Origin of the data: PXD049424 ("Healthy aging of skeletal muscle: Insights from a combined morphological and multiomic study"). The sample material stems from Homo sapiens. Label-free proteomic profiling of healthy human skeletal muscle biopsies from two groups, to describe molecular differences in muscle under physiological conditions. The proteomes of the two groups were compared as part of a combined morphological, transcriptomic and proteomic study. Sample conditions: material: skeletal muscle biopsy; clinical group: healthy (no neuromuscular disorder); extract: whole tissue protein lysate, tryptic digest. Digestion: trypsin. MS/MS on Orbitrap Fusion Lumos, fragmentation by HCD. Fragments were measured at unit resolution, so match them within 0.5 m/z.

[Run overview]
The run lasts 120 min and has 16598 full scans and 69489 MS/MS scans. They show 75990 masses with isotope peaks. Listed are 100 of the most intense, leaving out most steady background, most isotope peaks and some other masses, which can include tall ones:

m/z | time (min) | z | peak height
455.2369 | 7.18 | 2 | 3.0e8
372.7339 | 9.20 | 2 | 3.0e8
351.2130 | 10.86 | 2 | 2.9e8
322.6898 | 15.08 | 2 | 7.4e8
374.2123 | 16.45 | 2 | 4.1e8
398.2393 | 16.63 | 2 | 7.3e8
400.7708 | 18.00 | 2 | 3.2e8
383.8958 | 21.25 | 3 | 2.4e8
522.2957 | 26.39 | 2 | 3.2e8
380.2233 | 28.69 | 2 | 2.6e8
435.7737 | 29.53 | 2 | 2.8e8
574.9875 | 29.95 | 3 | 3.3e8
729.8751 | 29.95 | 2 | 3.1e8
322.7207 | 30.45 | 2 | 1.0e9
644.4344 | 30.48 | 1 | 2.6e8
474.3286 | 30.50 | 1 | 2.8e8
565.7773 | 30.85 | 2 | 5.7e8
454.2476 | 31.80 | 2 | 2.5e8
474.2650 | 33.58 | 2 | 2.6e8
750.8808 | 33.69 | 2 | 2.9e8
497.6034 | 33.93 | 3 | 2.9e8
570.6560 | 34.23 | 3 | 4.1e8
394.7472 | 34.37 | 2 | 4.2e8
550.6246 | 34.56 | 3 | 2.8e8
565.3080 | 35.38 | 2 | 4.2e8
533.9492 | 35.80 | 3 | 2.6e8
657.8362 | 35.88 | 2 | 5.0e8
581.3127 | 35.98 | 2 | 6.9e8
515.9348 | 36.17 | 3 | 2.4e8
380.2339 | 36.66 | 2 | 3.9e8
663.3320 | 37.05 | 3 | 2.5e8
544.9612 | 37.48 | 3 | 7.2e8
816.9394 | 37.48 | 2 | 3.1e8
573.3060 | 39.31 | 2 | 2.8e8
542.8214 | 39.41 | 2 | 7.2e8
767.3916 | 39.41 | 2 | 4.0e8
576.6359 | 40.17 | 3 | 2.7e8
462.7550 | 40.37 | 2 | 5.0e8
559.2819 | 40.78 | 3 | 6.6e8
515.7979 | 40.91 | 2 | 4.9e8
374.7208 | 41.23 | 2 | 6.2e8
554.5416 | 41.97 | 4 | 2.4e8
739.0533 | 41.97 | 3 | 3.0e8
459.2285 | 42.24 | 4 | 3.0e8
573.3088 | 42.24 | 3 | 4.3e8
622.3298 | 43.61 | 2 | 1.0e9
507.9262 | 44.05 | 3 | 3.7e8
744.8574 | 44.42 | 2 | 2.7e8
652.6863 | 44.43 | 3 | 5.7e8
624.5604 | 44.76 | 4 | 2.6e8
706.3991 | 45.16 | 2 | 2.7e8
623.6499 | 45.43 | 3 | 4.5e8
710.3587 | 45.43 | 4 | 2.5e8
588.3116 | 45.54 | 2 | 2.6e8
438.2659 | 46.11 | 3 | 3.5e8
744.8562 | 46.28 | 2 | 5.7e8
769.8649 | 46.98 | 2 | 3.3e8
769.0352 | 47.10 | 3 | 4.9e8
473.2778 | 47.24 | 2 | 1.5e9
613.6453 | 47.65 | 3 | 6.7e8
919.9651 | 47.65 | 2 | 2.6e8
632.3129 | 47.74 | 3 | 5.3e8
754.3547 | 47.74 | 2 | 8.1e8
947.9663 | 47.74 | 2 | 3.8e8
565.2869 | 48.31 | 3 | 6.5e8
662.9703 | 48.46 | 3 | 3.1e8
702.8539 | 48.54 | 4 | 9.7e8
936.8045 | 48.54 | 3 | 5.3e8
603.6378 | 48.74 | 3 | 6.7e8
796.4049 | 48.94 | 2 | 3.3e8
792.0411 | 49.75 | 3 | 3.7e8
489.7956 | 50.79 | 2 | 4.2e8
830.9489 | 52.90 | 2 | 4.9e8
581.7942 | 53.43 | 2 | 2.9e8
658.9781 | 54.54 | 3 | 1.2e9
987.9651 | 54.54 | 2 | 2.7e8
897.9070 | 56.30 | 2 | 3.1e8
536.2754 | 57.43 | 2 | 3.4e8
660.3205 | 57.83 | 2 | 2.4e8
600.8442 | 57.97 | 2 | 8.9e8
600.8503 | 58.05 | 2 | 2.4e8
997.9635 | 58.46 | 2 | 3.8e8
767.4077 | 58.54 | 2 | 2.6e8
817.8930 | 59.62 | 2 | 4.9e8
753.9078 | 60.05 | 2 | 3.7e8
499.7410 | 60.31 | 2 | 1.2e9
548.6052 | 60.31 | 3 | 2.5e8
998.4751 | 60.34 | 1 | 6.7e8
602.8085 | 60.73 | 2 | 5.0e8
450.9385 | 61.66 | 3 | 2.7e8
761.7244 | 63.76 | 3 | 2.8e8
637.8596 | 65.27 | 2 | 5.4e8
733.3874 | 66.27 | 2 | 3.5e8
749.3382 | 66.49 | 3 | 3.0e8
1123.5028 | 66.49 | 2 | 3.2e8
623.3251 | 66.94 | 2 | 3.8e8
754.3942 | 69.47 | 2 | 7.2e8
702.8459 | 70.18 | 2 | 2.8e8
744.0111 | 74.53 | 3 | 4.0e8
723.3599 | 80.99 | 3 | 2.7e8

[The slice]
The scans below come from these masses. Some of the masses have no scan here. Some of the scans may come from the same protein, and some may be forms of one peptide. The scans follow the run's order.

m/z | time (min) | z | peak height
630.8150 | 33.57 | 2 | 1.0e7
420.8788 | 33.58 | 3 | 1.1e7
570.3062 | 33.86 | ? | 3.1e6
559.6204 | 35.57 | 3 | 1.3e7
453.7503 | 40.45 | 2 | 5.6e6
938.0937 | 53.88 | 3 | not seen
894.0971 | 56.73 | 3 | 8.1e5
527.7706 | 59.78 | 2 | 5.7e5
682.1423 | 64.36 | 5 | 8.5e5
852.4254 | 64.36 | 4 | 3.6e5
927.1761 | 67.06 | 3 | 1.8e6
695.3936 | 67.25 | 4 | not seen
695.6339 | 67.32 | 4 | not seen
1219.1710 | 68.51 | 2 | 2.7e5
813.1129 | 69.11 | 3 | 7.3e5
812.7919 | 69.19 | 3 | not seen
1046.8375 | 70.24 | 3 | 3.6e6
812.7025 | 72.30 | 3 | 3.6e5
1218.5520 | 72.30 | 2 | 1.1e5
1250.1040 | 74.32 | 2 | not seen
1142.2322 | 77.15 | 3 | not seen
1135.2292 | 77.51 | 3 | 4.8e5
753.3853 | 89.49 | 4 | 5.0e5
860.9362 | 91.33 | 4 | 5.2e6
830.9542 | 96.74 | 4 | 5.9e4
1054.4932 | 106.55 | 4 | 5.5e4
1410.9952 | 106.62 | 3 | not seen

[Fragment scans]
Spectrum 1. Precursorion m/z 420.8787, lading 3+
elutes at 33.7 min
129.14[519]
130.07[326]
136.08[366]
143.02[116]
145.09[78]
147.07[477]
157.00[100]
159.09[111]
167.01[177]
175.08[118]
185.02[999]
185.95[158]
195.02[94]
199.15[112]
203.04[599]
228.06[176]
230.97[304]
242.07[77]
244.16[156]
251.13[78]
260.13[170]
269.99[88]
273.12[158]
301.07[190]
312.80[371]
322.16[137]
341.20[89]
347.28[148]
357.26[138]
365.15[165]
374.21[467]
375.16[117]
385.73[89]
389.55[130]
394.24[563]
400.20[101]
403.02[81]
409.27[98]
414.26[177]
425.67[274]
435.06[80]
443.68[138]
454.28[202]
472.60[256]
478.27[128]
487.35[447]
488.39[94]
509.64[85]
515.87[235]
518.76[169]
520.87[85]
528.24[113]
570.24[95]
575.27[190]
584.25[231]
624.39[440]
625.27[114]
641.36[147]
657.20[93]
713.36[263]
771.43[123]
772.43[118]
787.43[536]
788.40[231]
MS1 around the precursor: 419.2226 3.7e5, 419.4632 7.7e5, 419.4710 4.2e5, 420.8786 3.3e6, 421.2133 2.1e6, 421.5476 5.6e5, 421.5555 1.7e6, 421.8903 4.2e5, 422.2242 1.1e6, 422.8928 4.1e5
Fragment ions:
y1-H2O: 129.14
immonium Y: 136.08
y1: 147.07
a2: 203.04
b2: 230.97
y2-H2O: 242.07
y4^2+: 244.16
y2: 260.13
y5^2+: 312.80
y3: 374.21
y6^2+: 394.24
y7^2+: 443.68
y4: 487.35
y4 isotope: 488.39
y9^2+: 515.87
y5: 624.39
y5 isotope: 625.27
y6: 787.43
y6 isotope: 788.40
Potential peptides: {"DDSGVYHINLK": 0.99}

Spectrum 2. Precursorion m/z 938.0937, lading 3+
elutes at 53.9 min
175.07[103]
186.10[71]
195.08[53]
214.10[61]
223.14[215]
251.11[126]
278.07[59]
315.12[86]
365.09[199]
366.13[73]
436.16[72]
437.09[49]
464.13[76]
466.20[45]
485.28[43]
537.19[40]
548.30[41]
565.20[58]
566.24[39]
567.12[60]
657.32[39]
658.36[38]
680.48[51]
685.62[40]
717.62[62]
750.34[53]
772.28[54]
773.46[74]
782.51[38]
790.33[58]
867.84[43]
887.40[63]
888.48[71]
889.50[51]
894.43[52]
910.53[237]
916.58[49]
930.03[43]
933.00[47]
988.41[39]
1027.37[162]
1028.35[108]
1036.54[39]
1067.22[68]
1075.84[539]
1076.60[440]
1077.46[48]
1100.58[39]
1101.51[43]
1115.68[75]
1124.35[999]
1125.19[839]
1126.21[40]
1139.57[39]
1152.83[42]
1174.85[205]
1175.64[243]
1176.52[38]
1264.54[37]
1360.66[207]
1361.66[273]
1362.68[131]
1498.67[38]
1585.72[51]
Fragment ions:
y1: 175.07
a2: 223.14
b2: 251.11
b3: 365.09
a4: 436.16
b4: 464.13
a5: 537.19
b5: 565.20
y4: 567.12
y16^2+: 1027.37
y17^2+: 1075.84
y8: 1101.51
y18^2+: 1124.35
y19^2+: 1174.85
y9: 1264.54
y10: 1361.66
y10 isotope: 1362.68
y11: 1498.67
y12: 1585.72
Potential peptides: {"SYNVTPPPIEESHPYYQ[+0.9840]EIYNDR": 0.95}

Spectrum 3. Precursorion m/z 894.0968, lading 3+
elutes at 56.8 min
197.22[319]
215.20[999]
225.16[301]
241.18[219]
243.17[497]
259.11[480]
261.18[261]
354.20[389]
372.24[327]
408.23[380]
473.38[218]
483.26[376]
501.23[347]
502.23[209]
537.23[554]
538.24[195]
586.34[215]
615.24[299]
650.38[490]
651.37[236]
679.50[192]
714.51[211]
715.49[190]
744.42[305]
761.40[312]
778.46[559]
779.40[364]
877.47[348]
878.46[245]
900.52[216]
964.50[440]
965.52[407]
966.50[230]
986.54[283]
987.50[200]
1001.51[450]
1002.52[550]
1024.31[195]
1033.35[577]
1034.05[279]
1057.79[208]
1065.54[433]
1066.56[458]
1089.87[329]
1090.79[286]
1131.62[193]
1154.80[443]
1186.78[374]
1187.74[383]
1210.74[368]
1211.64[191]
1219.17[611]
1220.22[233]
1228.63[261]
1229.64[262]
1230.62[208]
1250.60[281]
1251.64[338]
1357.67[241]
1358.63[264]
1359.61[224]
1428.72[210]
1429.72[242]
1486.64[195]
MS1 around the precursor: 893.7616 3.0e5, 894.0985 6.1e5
Fragment ions:
a2: 215.20
b2-H2O: 225.16
b2: 243.17
y2: 261.18
b3-H2O: 354.20
b3: 372.24
y3: 408.23
b4-H2O: 483.26
b4: 501.23
y4: 537.23
y4 isotope: 538.24
a5: 586.34
y5: 650.38
y5 isotope: 651.37
b11^2+: 679.50
y6-NH3: 761.40
y6: 778.46
y6 isotope: 779.40
b8: 986.54
b8 isotope: 987.50
y19^2+: 1034.05
b22^2+: 1210.74
b10: 1228.63
b11: 1357.67
b12: 1428.72
Potential peptides: {"ELEEISERLEEASGATSAQIEM[+15.9949]NK": 0.99}

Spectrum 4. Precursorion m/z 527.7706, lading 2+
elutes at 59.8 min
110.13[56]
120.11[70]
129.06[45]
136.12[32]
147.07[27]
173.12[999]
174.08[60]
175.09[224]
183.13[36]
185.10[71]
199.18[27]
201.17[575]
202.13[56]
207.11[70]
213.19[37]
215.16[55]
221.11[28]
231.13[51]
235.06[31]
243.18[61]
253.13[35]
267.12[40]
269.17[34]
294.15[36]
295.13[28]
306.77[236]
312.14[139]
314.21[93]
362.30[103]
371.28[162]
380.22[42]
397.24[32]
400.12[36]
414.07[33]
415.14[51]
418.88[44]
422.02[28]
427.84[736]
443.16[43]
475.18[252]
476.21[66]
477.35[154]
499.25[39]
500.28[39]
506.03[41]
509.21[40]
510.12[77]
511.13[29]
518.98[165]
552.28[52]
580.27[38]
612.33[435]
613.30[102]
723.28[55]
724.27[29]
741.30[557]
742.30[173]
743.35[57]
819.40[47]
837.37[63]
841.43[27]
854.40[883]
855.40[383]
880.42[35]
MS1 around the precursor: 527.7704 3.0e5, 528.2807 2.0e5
Fragment ions:
immonium H: 110.13
immonium Y: 136.12
a2: 173.12
y1: 175.09
b2-H2O: 183.13
b2: 201.17
y2-H2O: 294.15
y4^2+: 306.77
y2: 312.14
b3: 314.21
y5-H2O^2+: 362.30
y5^2+: 371.28
y6^2+: 427.84
b4: 443.16
y3: 475.18
y3 isotope: 476.21
y7^2+: 477.35
precursor-H2O^2+: 518.98
a5: 552.28
b5: 580.27
y4: 612.33
y4 isotope: 613.30
y5-H2O: 723.28
y5: 741.30
y5 isotope: 742.30
y6-NH3: 837.37
y6: 854.40
y6 isotope: 855.40
b7: 880.42
Potential peptides: {"TVIEHYHR": 0.90}

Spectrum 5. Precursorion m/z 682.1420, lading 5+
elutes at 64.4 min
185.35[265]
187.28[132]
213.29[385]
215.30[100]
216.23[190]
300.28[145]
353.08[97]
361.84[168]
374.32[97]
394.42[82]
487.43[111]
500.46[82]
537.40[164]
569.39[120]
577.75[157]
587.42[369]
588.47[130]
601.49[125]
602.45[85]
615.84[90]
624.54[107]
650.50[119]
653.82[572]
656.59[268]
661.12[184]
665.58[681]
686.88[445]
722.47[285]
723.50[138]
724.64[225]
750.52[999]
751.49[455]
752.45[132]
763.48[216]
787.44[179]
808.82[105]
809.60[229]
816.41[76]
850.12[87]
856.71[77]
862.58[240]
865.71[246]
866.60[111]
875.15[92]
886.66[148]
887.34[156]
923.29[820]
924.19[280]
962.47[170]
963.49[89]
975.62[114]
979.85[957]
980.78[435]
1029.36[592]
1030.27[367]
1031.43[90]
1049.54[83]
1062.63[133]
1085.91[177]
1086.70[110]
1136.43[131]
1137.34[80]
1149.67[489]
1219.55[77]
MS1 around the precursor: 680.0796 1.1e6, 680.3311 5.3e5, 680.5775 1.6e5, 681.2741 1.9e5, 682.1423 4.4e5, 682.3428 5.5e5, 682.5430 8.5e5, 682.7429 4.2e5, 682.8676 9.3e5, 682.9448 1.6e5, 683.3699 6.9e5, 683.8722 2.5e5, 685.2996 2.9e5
Against scan 1, this peptide measures about 2146.06 Da heavier. The peaks in common include that scan's y3, y4, y5, y6 and y6^2+.
Fragment ions:
y3: 374.32
y6^2+: 394.42
y4: 487.43
b4: 500.46
b5: 587.42
b5 isotope: 588.47
y16^3+: 615.84
y5: 624.54
y17^3+: 653.82
b6: 750.52
b6 isotope: 751.49
y6: 787.44
y15-H2O^2+: 856.71
y15^2+: 865.71
y7 or y24^3+: 886.66
y16^2+: 923.29
b8: 962.47
b8 isotope: 963.49
y17^2+: 979.85
y18^2+: 1029.36
b9: 1049.54
y19^2+: 1085.91
y20^2+ or b10: 1136.43
b11-H2O: 1219.55
Potential peptides: {"IRTESYPDSSTLVIDIAERDDSGVYHINLK": 0.90}

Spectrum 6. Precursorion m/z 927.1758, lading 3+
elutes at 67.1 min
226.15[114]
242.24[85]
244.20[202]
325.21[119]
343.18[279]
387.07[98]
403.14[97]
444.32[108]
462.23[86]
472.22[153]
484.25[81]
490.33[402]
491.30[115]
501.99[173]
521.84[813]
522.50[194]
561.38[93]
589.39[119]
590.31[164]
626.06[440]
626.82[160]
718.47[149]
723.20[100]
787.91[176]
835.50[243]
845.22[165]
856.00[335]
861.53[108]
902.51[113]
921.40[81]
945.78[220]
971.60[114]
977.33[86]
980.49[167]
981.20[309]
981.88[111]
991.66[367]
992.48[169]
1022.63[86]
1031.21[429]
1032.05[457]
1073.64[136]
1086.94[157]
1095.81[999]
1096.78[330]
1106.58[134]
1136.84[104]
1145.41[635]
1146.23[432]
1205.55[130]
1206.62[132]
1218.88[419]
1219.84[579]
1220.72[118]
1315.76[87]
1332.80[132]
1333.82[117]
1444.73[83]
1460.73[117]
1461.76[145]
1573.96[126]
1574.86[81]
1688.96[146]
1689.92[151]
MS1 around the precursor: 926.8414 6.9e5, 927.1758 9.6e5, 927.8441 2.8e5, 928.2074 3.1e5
Fragment ions:
y4^2+: 244.20
b3-H2O: 325.21
b3: 343.18
b4-H2O: 472.22
b4: 490.33
b4 isotope: 491.30
a5: 561.38
b5: 589.39
b6: 718.47
y14^2+: 787.91
y8: 835.50
y23^3+: 856.00
y16^2+: 902.51
precursor-H2O^3+: 921.40
y17^2+: 945.78
y18^2+: 981.20
y9: 991.66
y9 isotope: 992.48
y19-H2O^2+: 1022.63
y19^2+: 1032.05
b10-NH3: 1073.64
y20^2+: 1095.81
y10: 1106.58
y21-H2O^2+: 1136.84
y21^2+: 1145.41
b11: 1205.55
y22^2+: 1218.88
y11: 1219.84
y11 isotope: 1220.72
y12: 1332.80
y12 isotope: 1333.82
y13: 1461.76
Potential peptides: {"VDKFVETASIDIQ[+0.9840]IIDRPGPPQIVK": 0.80, "VDKFVETASIDIQIIDRPGPPQIVK with an M+1 precursor": 0.15}

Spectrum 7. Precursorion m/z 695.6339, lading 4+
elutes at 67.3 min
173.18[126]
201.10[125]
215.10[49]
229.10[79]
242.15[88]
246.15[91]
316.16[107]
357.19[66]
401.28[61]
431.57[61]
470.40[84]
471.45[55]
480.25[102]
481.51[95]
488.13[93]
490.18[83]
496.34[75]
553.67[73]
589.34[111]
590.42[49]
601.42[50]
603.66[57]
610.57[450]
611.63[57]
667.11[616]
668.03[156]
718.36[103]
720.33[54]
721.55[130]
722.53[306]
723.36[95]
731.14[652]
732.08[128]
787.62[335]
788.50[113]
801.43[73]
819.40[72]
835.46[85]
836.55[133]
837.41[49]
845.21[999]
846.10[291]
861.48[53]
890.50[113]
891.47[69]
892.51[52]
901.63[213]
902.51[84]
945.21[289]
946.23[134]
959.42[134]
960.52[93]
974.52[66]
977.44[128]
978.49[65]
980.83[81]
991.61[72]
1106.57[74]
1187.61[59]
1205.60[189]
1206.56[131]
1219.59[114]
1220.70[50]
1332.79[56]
Fragment ions:
b2: 215.10
y2-NH3: 229.10
y2: 246.15
y4-NH3: 470.40
b4: 490.18
y9^2+: 496.34
b5: 589.34
b5 isotope: 590.42
y11^2+: 610.57
y12^2+: 667.11
b6: 718.36
y13^2+: 731.14
y14^2+: 787.62
b7-H2O: 801.43
b7: 819.40
y8: 835.46
y15^2+: 845.21
b8: 890.50
b8 isotope: 891.47
y16^2+: 901.63
y17^2+: 945.21
b9-H2O: 959.42
b9-H2O isotope: 960.52
y9-NH3: 974.52
b9: 977.44
b9 isotope: 978.49
y18^2+: 980.83
y9: 991.61
y10: 1106.57
b11-H2O: 1187.61
b11: 1205.60
b11 isotope: 1206.56
y11: 1219.59
y11 isotope: 1220.70
y12: 1332.79
Potential peptides: {"VDKFVETASIDIQIIDRPGPPQIVK with an M+1 precursor": 0.70, "VDKFVETASIDIQ[+0.9840]IIDRPGPPQIVK": 0.15}

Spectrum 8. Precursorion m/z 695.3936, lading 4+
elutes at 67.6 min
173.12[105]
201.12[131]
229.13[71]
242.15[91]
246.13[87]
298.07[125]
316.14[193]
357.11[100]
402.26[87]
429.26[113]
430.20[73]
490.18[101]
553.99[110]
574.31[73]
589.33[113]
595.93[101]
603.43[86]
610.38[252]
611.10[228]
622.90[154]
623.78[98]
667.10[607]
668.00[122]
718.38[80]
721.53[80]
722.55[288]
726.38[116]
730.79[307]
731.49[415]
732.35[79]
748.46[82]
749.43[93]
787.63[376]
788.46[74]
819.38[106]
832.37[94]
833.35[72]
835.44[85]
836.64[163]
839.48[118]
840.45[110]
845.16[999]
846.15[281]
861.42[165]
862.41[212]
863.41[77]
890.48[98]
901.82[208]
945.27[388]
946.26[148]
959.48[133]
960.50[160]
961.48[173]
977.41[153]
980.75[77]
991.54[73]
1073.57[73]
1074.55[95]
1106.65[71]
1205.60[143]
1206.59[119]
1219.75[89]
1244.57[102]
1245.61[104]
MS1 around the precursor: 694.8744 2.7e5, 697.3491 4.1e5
Fragment ions:
y2-NH3: 229.13
y2: 246.13
b4: 490.18
y10^2+: 553.99
b5: 589.33
b11^2+: 603.43
y11^2+: 610.38
y12^2+: 667.10
b6: 718.38
y13^2+ or y20^3+: 730.79
y14^2+: 787.63
b7: 819.38
y8: 835.44
y15^2+: 845.16
b8: 890.48
y16^2+: 901.82
y17^2+: 945.27
b9-H2O: 959.48
b9-NH3: 960.50
b9: 977.41
y18^2+: 980.75
y9: 991.54
b10-NH3: 1073.57
y10: 1106.65
b11: 1205.60
b11 isotope: 1206.59
y11: 1219.75
Potential peptides: {"VDKFVETASIDIQIIDRPGPPQIVK": 0.99}

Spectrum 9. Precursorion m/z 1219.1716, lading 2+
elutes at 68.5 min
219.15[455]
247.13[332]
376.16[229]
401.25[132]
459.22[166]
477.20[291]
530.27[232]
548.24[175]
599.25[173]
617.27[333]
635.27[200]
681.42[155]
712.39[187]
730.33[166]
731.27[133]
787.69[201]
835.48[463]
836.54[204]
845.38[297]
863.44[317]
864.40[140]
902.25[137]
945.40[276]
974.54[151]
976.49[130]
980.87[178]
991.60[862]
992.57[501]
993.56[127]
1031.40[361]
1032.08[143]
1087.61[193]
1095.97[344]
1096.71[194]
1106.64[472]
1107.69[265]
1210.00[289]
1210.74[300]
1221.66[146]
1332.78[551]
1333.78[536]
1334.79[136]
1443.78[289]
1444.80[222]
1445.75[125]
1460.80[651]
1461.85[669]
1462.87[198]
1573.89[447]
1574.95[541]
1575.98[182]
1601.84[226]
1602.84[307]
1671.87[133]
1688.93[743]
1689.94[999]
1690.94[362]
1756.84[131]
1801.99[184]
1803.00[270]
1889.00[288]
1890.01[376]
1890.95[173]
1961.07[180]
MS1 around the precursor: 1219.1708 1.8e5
Relative to scan 8, the neutral mass is about 341.22 Da lighter. The peaks in common include scan 8's y8, y9, y10, y16^2+ and y17^2+.
Fragment ions:
a2: 219.15
b2: 247.13
b3: 376.16
b4-H2O: 459.22
b4: 477.20
b5-H2O: 530.27
b5: 548.24
b6-H2O: 617.27
b6: 635.27
y6: 681.42
b7-H2O: 730.33
y8: 835.48
y8 isotope: 836.54
b8-H2O: 845.38
b8: 863.44
b8 isotope: 864.40
y16^2+: 902.25
y17^2+: 945.40
y9-NH3: 974.54
b9: 976.49
y9: 991.60
y9 isotope: 992.57
y20^2+: 1095.97
y10: 1106.64
y10 isotope: 1107.69
precursor-H2O^2+: 1210.00
y12: 1332.78
y12 isotope: 1333.78
y13-H2O: 1443.78
y13: 1461.85
y13 isotope: 1462.87
y14: 1574.95
y14 isotope: 1575.98
b14: 1602.84
a15 or y15-H2O: 1671.87
y15: 1689.94
y15 isotope: 1690.94
b16: 1756.84
y16: 1803.00
y17: 1890.01
y17 isotope: 1890.95
y18: 1961.07
Potential peptides: {"FVETASIDIQ[+0.9840]IIDRPGPPQIVK": 0.85}

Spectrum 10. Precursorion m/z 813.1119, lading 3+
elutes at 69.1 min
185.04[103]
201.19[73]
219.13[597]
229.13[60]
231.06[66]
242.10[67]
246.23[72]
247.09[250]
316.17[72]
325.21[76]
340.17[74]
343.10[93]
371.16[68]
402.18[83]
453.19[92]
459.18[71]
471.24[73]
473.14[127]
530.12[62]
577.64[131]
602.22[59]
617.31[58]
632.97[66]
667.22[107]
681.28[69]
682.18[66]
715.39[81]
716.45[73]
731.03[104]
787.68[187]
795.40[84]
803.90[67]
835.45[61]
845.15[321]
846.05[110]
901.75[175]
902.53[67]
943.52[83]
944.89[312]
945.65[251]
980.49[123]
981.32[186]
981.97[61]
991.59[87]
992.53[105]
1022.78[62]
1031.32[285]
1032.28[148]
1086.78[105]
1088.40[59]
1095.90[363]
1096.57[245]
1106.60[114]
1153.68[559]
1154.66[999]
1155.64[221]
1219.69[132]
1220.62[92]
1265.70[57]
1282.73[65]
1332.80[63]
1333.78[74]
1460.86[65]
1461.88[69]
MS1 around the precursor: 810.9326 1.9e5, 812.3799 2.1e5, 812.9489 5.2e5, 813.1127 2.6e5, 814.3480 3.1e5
Fragment ions:
a2: 219.13
y2: 246.23
b2: 247.09
b4-H2O: 459.18
b5-H2O: 530.12
b6-H2O: 617.31
y12^2+: 667.22
y6: 681.28
y13^2+ or y20^3+: 731.03
y14^2+: 787.68
y8: 835.45
y15^2+: 845.15
y16^2+: 901.75
y17^2+: 944.89
y18^2+: 980.49
y9: 991.59
y19^2+: 1031.32
b20^2+: 1096.57
y10: 1106.60
y11: 1219.69
y11 isotope: 1220.62
y12: 1332.80
y13: 1460.86
y13 isotope: 1461.88
Potential peptides: {"FVETASIDIQIIDRPGPPQIVK with an M+1 precursor": 0.40, "FVETASIDIQ[+0.9840]IIDRPGPPQIVK": 0.35}

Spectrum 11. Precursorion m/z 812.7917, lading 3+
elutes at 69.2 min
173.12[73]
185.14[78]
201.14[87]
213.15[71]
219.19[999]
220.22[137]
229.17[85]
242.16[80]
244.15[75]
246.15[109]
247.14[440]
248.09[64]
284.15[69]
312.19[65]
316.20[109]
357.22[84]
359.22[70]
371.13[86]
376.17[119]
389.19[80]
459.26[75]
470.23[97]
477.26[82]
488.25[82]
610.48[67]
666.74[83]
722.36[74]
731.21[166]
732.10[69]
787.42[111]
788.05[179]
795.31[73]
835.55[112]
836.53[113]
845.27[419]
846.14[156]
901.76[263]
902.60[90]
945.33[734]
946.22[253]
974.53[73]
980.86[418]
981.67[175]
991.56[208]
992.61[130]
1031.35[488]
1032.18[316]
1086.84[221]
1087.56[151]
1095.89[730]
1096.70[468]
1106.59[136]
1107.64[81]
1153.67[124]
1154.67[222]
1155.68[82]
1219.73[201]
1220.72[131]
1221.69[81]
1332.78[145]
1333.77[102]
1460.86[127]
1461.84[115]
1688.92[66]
Relative to scan 9, this peptide measures about 0.98 Da lighter. The peaks in common include that scan's b3, b4, y8, y9, y10, y12, y16^2+ and y17^2+.
Fragment ions:
a2: 219.19
b2-H2O or y2-NH3: 229.17
y4^2+: 244.15
y2: 246.15
b2: 247.14
y3: 359.22
b3: 376.17
b4-H2O: 459.26
y4-NH3: 470.23
b4: 477.26
y11^2+: 610.48
y12^2+: 666.74
y13^2+: 731.21
y14^2+: 787.42
y8: 835.55
y15^2+: 845.27
y16^2+: 901.76
y17^2+: 945.33
y9-NH3: 974.53
y18^2+: 980.86
y9: 991.56
y9 isotope: 992.61
y19^2+: 1031.35
y20^2+ or b20^2+: 1095.89
y10: 1106.59
y10 isotope: 1107.64
y11: 1219.73
y11 isotope: 1220.72
y12: 1332.78
y12 isotope: 1333.77
y13: 1460.86
y13 isotope: 1461.84
y15: 1688.92
Potential peptides: {"FVETASIDIQIIDRPGPPQIVK": 0.99}

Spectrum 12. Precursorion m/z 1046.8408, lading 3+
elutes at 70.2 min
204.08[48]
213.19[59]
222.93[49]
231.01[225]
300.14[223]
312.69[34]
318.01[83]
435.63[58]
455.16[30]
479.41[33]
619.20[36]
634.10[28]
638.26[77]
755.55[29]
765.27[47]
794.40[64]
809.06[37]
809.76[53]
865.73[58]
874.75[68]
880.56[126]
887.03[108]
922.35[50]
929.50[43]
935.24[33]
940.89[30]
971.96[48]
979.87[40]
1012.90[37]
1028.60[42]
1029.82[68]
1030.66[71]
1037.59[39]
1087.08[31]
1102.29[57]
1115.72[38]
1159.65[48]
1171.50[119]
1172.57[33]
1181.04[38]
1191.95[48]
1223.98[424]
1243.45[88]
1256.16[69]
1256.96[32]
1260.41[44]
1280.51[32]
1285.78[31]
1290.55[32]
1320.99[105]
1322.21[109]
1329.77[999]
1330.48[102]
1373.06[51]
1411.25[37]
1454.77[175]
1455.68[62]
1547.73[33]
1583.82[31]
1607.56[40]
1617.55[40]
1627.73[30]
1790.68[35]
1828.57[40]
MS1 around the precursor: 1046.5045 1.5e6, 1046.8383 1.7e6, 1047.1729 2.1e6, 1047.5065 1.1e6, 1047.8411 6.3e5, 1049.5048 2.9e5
Fragment ions:
b2: 231.01
b3-H2O: 300.14
y5^2+: 312.69
b3: 318.01
y24^3+: 887.03
y17^2+: 979.87
y9: 1030.66
y21-NH3^2+ or y21-H2O^2+: 1171.50
y22^2+: 1223.98
y11-NH3: 1243.45
y11: 1260.41
y24-H2O^2+ or y24-NH3^2+: 1320.99
y24^2+: 1329.77
y25^2+: 1411.25
y26^2+: 1454.77
y14: 1617.55
Potential peptides: {"TESYPDSSTLVIDIAER[+0.9840]DDSGVYHINLK": 0.25}

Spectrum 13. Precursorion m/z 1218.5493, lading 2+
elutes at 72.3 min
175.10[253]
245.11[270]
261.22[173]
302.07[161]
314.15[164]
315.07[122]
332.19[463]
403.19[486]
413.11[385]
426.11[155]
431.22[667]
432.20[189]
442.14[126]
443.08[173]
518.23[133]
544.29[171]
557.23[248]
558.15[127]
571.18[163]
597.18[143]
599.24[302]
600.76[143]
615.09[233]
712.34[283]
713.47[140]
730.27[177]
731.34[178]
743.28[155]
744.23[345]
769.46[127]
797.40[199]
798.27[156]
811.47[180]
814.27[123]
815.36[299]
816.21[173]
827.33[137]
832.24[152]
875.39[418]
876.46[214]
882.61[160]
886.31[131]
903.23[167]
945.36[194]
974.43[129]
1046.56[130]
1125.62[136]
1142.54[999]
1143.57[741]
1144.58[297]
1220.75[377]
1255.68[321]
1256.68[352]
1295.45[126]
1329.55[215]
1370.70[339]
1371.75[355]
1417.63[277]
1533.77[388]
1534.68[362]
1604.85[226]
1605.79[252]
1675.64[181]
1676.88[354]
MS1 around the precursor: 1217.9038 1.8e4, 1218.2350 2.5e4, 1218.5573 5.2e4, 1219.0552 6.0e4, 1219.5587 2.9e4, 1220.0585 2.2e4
Fragment ions:
y2: 261.22
y3-H2O or b3-NH3: 314.15
y3: 332.19
y4: 431.22
b4-H2O: 442.14
b4-NH3: 443.08
y5: 544.29
b5-H2O: 557.23
b6-NH3: 615.09
y6-H2O: 712.34
y6-H2O isotope: 713.47
b7-H2O: 743.28
b7-NH3: 744.23
b8-H2O: 814.27
b8-NH3: 815.36
b8-NH3 isotope: 816.21
b8: 832.24
a9: 875.39
b9-NH3: 886.31
b9 or y16^2+: 903.23
y8: 974.43
y10-NH3: 1125.62
y10: 1142.54
y10 isotope: 1143.57
y11: 1255.68
y12: 1370.70
y12 isotope: 1371.75
y13: 1533.77
y13 isotope: 1534.68
y14: 1604.85
y14 isotope: 1605.79
Potential peptides: {"QSDEN[+0.9840]GEAAYDLPAEDWIVANK": 0.98}

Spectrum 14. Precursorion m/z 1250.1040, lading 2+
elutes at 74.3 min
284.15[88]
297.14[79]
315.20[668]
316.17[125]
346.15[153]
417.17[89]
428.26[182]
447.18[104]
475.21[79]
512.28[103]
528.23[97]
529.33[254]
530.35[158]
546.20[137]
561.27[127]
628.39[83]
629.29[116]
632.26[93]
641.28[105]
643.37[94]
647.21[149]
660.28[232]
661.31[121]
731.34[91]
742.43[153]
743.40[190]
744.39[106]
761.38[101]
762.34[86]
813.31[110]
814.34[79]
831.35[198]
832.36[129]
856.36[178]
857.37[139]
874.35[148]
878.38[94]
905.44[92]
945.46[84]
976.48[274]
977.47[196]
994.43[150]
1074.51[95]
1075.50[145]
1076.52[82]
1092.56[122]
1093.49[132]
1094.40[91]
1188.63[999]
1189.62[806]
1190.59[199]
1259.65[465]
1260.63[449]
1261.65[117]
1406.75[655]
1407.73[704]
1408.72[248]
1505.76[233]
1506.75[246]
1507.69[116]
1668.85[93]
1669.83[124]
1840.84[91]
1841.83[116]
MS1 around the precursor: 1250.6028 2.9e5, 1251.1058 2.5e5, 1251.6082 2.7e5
Fragment ions:
y3-H2O: 297.14
y3: 315.20
y4: 428.26
b5-H2O or y5-NH3: 512.28
y5: 529.33
y6: 628.39
b6-H2O: 641.28
y7: 742.43
b8-H2O: 813.31
b8: 831.35
b8 isotope: 832.36
y8: 905.44
y9 or b9-H2O: 976.48
b9: 994.43
y10-NH3: 1074.51
b10-H2O: 1075.50
b10-H2O isotope: 1076.52
b10: 1093.49
b10 isotope: 1094.40
y11: 1188.63
y11 isotope: 1189.62
y12: 1259.65
y12 isotope: 1260.63
y13: 1406.75
y13 isotope: 1407.73
y14: 1505.76
y14 isotope: 1506.75
y15: 1668.85
y17: 1840.84
y17 isotope: 1841.83
Potential peptides: {"ALTEDEGDYVFAPDAYNVTLPAK": 0.99}

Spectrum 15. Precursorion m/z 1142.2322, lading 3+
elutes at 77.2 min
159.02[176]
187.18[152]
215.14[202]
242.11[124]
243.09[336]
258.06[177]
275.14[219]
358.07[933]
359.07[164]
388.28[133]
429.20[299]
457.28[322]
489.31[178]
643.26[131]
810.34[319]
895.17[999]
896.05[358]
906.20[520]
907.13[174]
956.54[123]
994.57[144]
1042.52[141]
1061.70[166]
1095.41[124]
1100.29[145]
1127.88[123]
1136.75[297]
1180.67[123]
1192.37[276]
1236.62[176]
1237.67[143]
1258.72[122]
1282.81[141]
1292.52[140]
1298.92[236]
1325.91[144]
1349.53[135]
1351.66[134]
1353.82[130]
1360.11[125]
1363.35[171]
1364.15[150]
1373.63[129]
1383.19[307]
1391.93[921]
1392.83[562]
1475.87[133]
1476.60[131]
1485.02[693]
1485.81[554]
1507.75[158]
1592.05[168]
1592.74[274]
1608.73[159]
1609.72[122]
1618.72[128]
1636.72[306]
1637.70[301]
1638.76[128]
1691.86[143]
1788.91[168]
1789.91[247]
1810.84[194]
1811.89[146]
Fragment ions: no assignments
Potential peptides: unknown

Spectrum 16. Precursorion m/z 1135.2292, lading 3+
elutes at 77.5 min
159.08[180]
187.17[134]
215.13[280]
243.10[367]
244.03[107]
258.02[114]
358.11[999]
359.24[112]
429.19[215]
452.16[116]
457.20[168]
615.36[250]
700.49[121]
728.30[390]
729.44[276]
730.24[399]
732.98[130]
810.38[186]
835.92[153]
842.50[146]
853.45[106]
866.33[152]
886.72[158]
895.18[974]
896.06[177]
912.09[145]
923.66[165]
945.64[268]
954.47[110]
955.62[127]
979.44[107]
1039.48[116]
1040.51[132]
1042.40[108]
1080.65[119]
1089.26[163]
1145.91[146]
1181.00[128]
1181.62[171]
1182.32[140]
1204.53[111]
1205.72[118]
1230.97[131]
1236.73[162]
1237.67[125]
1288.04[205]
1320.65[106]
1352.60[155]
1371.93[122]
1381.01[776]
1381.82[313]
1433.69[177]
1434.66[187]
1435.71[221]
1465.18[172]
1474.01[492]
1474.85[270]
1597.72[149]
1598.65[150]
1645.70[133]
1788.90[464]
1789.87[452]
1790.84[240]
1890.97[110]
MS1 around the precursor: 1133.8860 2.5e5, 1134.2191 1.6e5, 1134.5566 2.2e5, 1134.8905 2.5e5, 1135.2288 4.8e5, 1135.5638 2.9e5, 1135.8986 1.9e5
Fragment ions:
immonium W: 159.08
a2: 215.13
b2: 243.10
y2-NH3: 258.02
b3: 358.11
b3 isotope: 359.24
a4: 429.19
b4: 457.20
a5: 615.36
b6: 700.49
y7: 810.38
y17^2+: 895.18
y8: 923.66
y19^2+: 1039.48
b9: 1042.40
y20-H2O^2+: 1080.65
y21^2+: 1145.91
y22^2+: 1181.62
b22^2+: 1205.72
y23^2+: 1230.97
y24^2+: 1288.04
y13: 1352.60
y26^2+: 1381.01
y27-H2O^2+: 1465.18
y27^2+: 1474.01
b14-NH3: 1597.72
b14-NH3 isotope: 1598.65
y30^2+: 1645.70
y18: 1890.97
Potential peptides: {"IEDVWGENVALTWTPPKDDGN[+0.9840]AAITGYTIQK": 0.90}

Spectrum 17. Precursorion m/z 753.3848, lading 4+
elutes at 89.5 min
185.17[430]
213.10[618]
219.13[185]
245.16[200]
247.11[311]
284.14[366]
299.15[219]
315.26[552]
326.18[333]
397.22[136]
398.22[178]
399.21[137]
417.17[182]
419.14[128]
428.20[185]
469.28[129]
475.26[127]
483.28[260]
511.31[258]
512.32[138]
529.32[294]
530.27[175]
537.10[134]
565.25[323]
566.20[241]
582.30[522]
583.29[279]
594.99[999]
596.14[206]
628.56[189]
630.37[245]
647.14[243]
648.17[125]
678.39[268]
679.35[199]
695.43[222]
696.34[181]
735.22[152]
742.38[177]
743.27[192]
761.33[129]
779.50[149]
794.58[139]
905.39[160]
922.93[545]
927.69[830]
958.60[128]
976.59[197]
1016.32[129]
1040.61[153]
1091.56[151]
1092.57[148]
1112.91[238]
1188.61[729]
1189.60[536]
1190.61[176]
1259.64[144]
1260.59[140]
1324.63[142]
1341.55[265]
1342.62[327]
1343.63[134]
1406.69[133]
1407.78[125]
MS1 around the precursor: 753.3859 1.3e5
Fragment ions:
a2: 185.17
b2: 213.10
y3: 315.26
b3: 326.18
b4: 397.22
y4: 428.20
a5: 483.28
b5: 511.31
y5: 529.32
b6: 582.30
y11^2+: 594.99
y12^2+: 630.37
b7-NH3: 678.39
b7: 695.43
y7: 742.38
b8-NH3: 779.50
y8: 905.39
y9-H2O: 958.60
y9: 976.59
b10: 1040.61
y10: 1091.56
y11: 1188.61
y11 isotope: 1189.60
y12: 1259.64
y12 isotope: 1260.59
b13-NH3: 1324.63
b13: 1341.55
y25^2+: 1342.62
y13: 1406.69
y13 isotope: 1407.78
Potential peptides: {"LVIANALTEDEGDYVFAPDAYNVTLPAK with an M+1 precursor": 0.95}

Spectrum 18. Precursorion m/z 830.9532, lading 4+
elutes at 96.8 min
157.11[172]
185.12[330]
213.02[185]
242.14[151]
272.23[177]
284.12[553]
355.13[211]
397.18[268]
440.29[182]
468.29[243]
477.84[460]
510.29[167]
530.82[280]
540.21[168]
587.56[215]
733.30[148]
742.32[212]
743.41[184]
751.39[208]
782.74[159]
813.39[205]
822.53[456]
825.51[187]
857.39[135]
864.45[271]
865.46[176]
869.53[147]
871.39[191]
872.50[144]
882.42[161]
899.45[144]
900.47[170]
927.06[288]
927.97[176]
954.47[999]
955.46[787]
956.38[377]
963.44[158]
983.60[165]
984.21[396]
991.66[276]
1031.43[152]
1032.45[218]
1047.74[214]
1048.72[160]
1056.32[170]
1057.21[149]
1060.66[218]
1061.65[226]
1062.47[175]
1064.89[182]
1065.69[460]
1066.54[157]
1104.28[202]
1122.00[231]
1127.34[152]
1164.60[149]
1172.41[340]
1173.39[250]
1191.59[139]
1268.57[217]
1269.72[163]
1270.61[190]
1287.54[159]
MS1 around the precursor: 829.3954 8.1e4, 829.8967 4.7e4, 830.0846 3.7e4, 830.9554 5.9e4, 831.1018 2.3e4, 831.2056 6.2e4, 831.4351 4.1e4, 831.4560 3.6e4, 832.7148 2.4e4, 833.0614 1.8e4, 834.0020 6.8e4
Fragment ions:
b4: 355.13
a5: 440.29
b5: 468.29
y7^2+: 477.84
b8-H2O: 733.30
y5: 742.32
b8: 751.39
y6: 857.39
b9: 864.45
b9 isotope: 865.46
y14^2+: 869.53
y15^2+: 927.06
y7: 954.47
y16^2+: 983.60
y17^2+: 1064.89
y18^2+: 1122.00
b21^2+: 1127.34
y19^2+: 1172.41
b12: 1191.59
y10: 1268.57
y10 isotope: 1269.72
Potential peptides: {"LPSGLPVSLLTLYLDNNKISNIPDEYFKR with an M+1 precursor": 0.50, "LPSGLPVSLLTLYLDNN[+0.9840]KISNIPDEYFKR": 0.15, "LPSGLPVSLLTLYLDN[+0.9840]NKISNIPDEYFKR": 0.10, "LPSGLPVSLLTLYLDNNKISN[+0.9840]IPDEYFKR": 0.05}

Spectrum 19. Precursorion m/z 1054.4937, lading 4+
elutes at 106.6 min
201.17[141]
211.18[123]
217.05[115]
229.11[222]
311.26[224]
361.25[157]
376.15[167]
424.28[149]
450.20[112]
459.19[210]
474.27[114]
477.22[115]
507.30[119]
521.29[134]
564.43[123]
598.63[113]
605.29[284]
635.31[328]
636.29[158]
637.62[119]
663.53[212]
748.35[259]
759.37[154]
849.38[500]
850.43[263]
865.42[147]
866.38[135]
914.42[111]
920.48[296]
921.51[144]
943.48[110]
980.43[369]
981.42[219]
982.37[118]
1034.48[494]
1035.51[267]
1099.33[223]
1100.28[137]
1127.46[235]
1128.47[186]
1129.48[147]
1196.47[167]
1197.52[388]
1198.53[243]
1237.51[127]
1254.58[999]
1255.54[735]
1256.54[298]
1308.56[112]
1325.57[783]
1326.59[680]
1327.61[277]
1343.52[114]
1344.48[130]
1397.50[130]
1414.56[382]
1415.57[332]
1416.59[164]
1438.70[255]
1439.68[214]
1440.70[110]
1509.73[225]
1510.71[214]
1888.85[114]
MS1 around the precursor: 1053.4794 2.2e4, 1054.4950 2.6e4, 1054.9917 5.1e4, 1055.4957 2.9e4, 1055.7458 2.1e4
Fragment ions:
b3: 311.26
y3: 361.25
b4: 474.27
y4: 521.29
b9^2+: 564.43
y5: 635.31
y5 isotope: 636.29
y12^2+: 663.53
y6: 748.35
y7: 849.38
y7 isotope: 850.43
b7: 865.42
y8: 920.48
y8 isotope: 921.51
b8: 980.43
b8 isotope: 981.42
y9: 1034.48
y9 isotope: 1035.51
y20^2+: 1099.33
b9: 1127.46
b9 isotope: 1128.47
b10-H2O: 1196.47
y10: 1197.52
y10 isotope: 1198.53
y11-NH3: 1237.51
y11: 1254.58
y11 isotope: 1255.54
y12-NH3: 1308.56
y12: 1325.57
y12 isotope: 1326.59
b11: 1343.52
b12-NH3: 1397.50
b12: 1414.56
b12 isotope: 1415.57
y13: 1438.70
y13 isotope: 1439.68
y14: 1509.73
y14 isotope: 1510.71
Potential peptides: {"NPVYEDFDFSEAPMFTQPLVNTYAIAGYNATLNC[+57.0215]SVR": 0.99}

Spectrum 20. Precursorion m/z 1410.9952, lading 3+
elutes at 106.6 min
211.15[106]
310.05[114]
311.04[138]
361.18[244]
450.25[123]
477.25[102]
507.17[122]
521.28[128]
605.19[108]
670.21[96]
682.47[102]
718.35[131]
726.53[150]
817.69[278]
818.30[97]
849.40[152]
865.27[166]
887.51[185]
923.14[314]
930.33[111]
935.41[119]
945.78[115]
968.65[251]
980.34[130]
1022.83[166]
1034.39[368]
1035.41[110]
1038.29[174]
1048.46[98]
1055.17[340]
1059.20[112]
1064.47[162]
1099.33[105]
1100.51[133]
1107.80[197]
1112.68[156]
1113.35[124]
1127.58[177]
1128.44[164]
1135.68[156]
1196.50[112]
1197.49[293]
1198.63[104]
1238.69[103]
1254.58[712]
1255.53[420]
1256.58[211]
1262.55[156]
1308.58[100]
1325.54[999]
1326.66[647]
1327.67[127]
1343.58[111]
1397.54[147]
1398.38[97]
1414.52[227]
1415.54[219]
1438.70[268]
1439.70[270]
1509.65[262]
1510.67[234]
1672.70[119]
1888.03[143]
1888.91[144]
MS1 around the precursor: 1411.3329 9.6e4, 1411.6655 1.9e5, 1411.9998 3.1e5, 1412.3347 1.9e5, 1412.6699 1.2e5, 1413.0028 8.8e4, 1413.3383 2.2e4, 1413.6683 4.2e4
Against scan 19, this peptide measures about 16.02 Da heavier. Recurring here: scan 19's y4, y7, y9, y10, y11, y12, y13 and y14.
Fragment ions:
b3: 311.04
y3: 361.18
y4: 521.28
b6: 718.35
y7: 849.40
b7: 865.27
y16^2+: 887.51
b8: 980.34
y9: 1034.39
y9 isotope: 1035.41
y20^2+ or a9: 1099.33
b10-H2O: 1196.50
y10: 1197.49
y10 isotope: 1198.63
y11: 1254.58
y11 isotope: 1255.53
y12-NH3: 1308.58
y12: 1325.54
y12 isotope: 1326.66
b11: 1343.58
b12-NH3 or b24^2+: 1397.54
b12: 1414.52
b12 isotope: 1415.54
y13: 1438.70
y13 isotope: 1439.70
y14: 1509.65
y14 isotope: 1510.67
y15: 1672.70
Potential peptides: {"NPVYEDFDFSEAPM[+15.9949]FTQPLVNTYAIAGYNATLNC[+57.0215]SVR": 0.90}

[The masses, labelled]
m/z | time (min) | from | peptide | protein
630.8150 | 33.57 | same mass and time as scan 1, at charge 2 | DDSGVYHINLK | MYBPC1
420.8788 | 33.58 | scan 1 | DDSGVYHINLK | MYBPC1
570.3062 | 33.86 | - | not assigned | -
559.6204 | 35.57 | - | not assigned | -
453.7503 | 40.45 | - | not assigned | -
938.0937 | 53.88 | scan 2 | SYNVTPPPIEESHPYYQ[+0.9840]EIYNDR | BPGM
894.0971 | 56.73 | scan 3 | ELEEISERLEEASGATSAQIEM[+15.9949]NK | MYH13
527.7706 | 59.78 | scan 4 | TVIEHYHR | MYBPC1 (or a close relative)
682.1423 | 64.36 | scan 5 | IRTESYPDSSTLVIDIAERDDSGVYHINLK | MYBPC1
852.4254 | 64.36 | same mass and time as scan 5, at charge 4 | IRTESYPDSSTLVIDIAERDDSGVYHINLK | MYBPC1
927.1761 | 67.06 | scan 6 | VDKFVETASIDIQ[+0.9840]IIDRPGPPQIVK (uncertain) | MYBPC1
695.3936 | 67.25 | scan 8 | VDKFVETASIDIQIIDRPGPPQIVK | MYBPC1
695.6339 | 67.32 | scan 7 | VDKFVETASIDIQIIDRPGPPQIVK with an M+1 precursor (uncertain) | MYBPC1
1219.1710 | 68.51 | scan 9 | FVETASIDIQ[+0.9840]IIDRPGPPQIVK | MYBPC1
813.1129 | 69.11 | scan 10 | FVETASIDIQIIDRPGPPQIVK with an M+1 precursor (only a guess) | MYBPC1, if the peptide is right
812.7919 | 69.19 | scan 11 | FVETASIDIQIIDRPGPPQIVK | MYBPC1
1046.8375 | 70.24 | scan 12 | TESYPDSSTLVIDIAER[+0.9840]DDSGVYHINLK (only a guess) | MYBPC1, if the peptide is right
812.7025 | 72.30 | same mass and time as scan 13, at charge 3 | QSDEN[+0.9840]GEAAYDLPAEDWIVANK | MYBPC1
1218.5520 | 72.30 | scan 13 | QSDEN[+0.9840]GEAAYDLPAEDWIVANK | MYBPC1
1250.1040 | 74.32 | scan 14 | ALTEDEGDYVFAPDAYNVTLPAK | MYBPC1
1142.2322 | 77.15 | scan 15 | not assigned | -
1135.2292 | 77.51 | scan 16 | IEDVWGENVALTWTPPKDDGN[+0.9840]AAITGYTIQK | MYBPC1
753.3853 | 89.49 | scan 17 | LVIANALTEDEGDYVFAPDAYNVTLPAK with an M+1 precursor | MYBPC1
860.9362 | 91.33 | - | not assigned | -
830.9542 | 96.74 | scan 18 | LPSGLPVSLLTLYLDNNKISNIPDEYFKR with an M+1 precursor (modification uncertain) | LUM
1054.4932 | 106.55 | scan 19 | NPVYEDFDFSEAPMFTQPLVNTYAIAGYNATLNC[+57.0215]SVR | MYBPC1
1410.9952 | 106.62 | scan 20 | NPVYEDFDFSEAPM[+15.9949]FTQPLVNTYAIAGYNATLNC[+57.0215]SVR | MYBPC1

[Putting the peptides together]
- Scans 1, 4, 5, 6, 7, 8, 9, 11, 13, 14, 16, 17, 19 and 20: 10 peptides of Myosin-binding protein C, slow-type (MYBPC1, Q00872). These scans cover residues 488-515, 573-602, 766-787, 915-970, 980-987 and 1035-1071 of its 1141 residues. 1 of the peptides could also come from a close relative. Scans 10 and 12 may belong here too.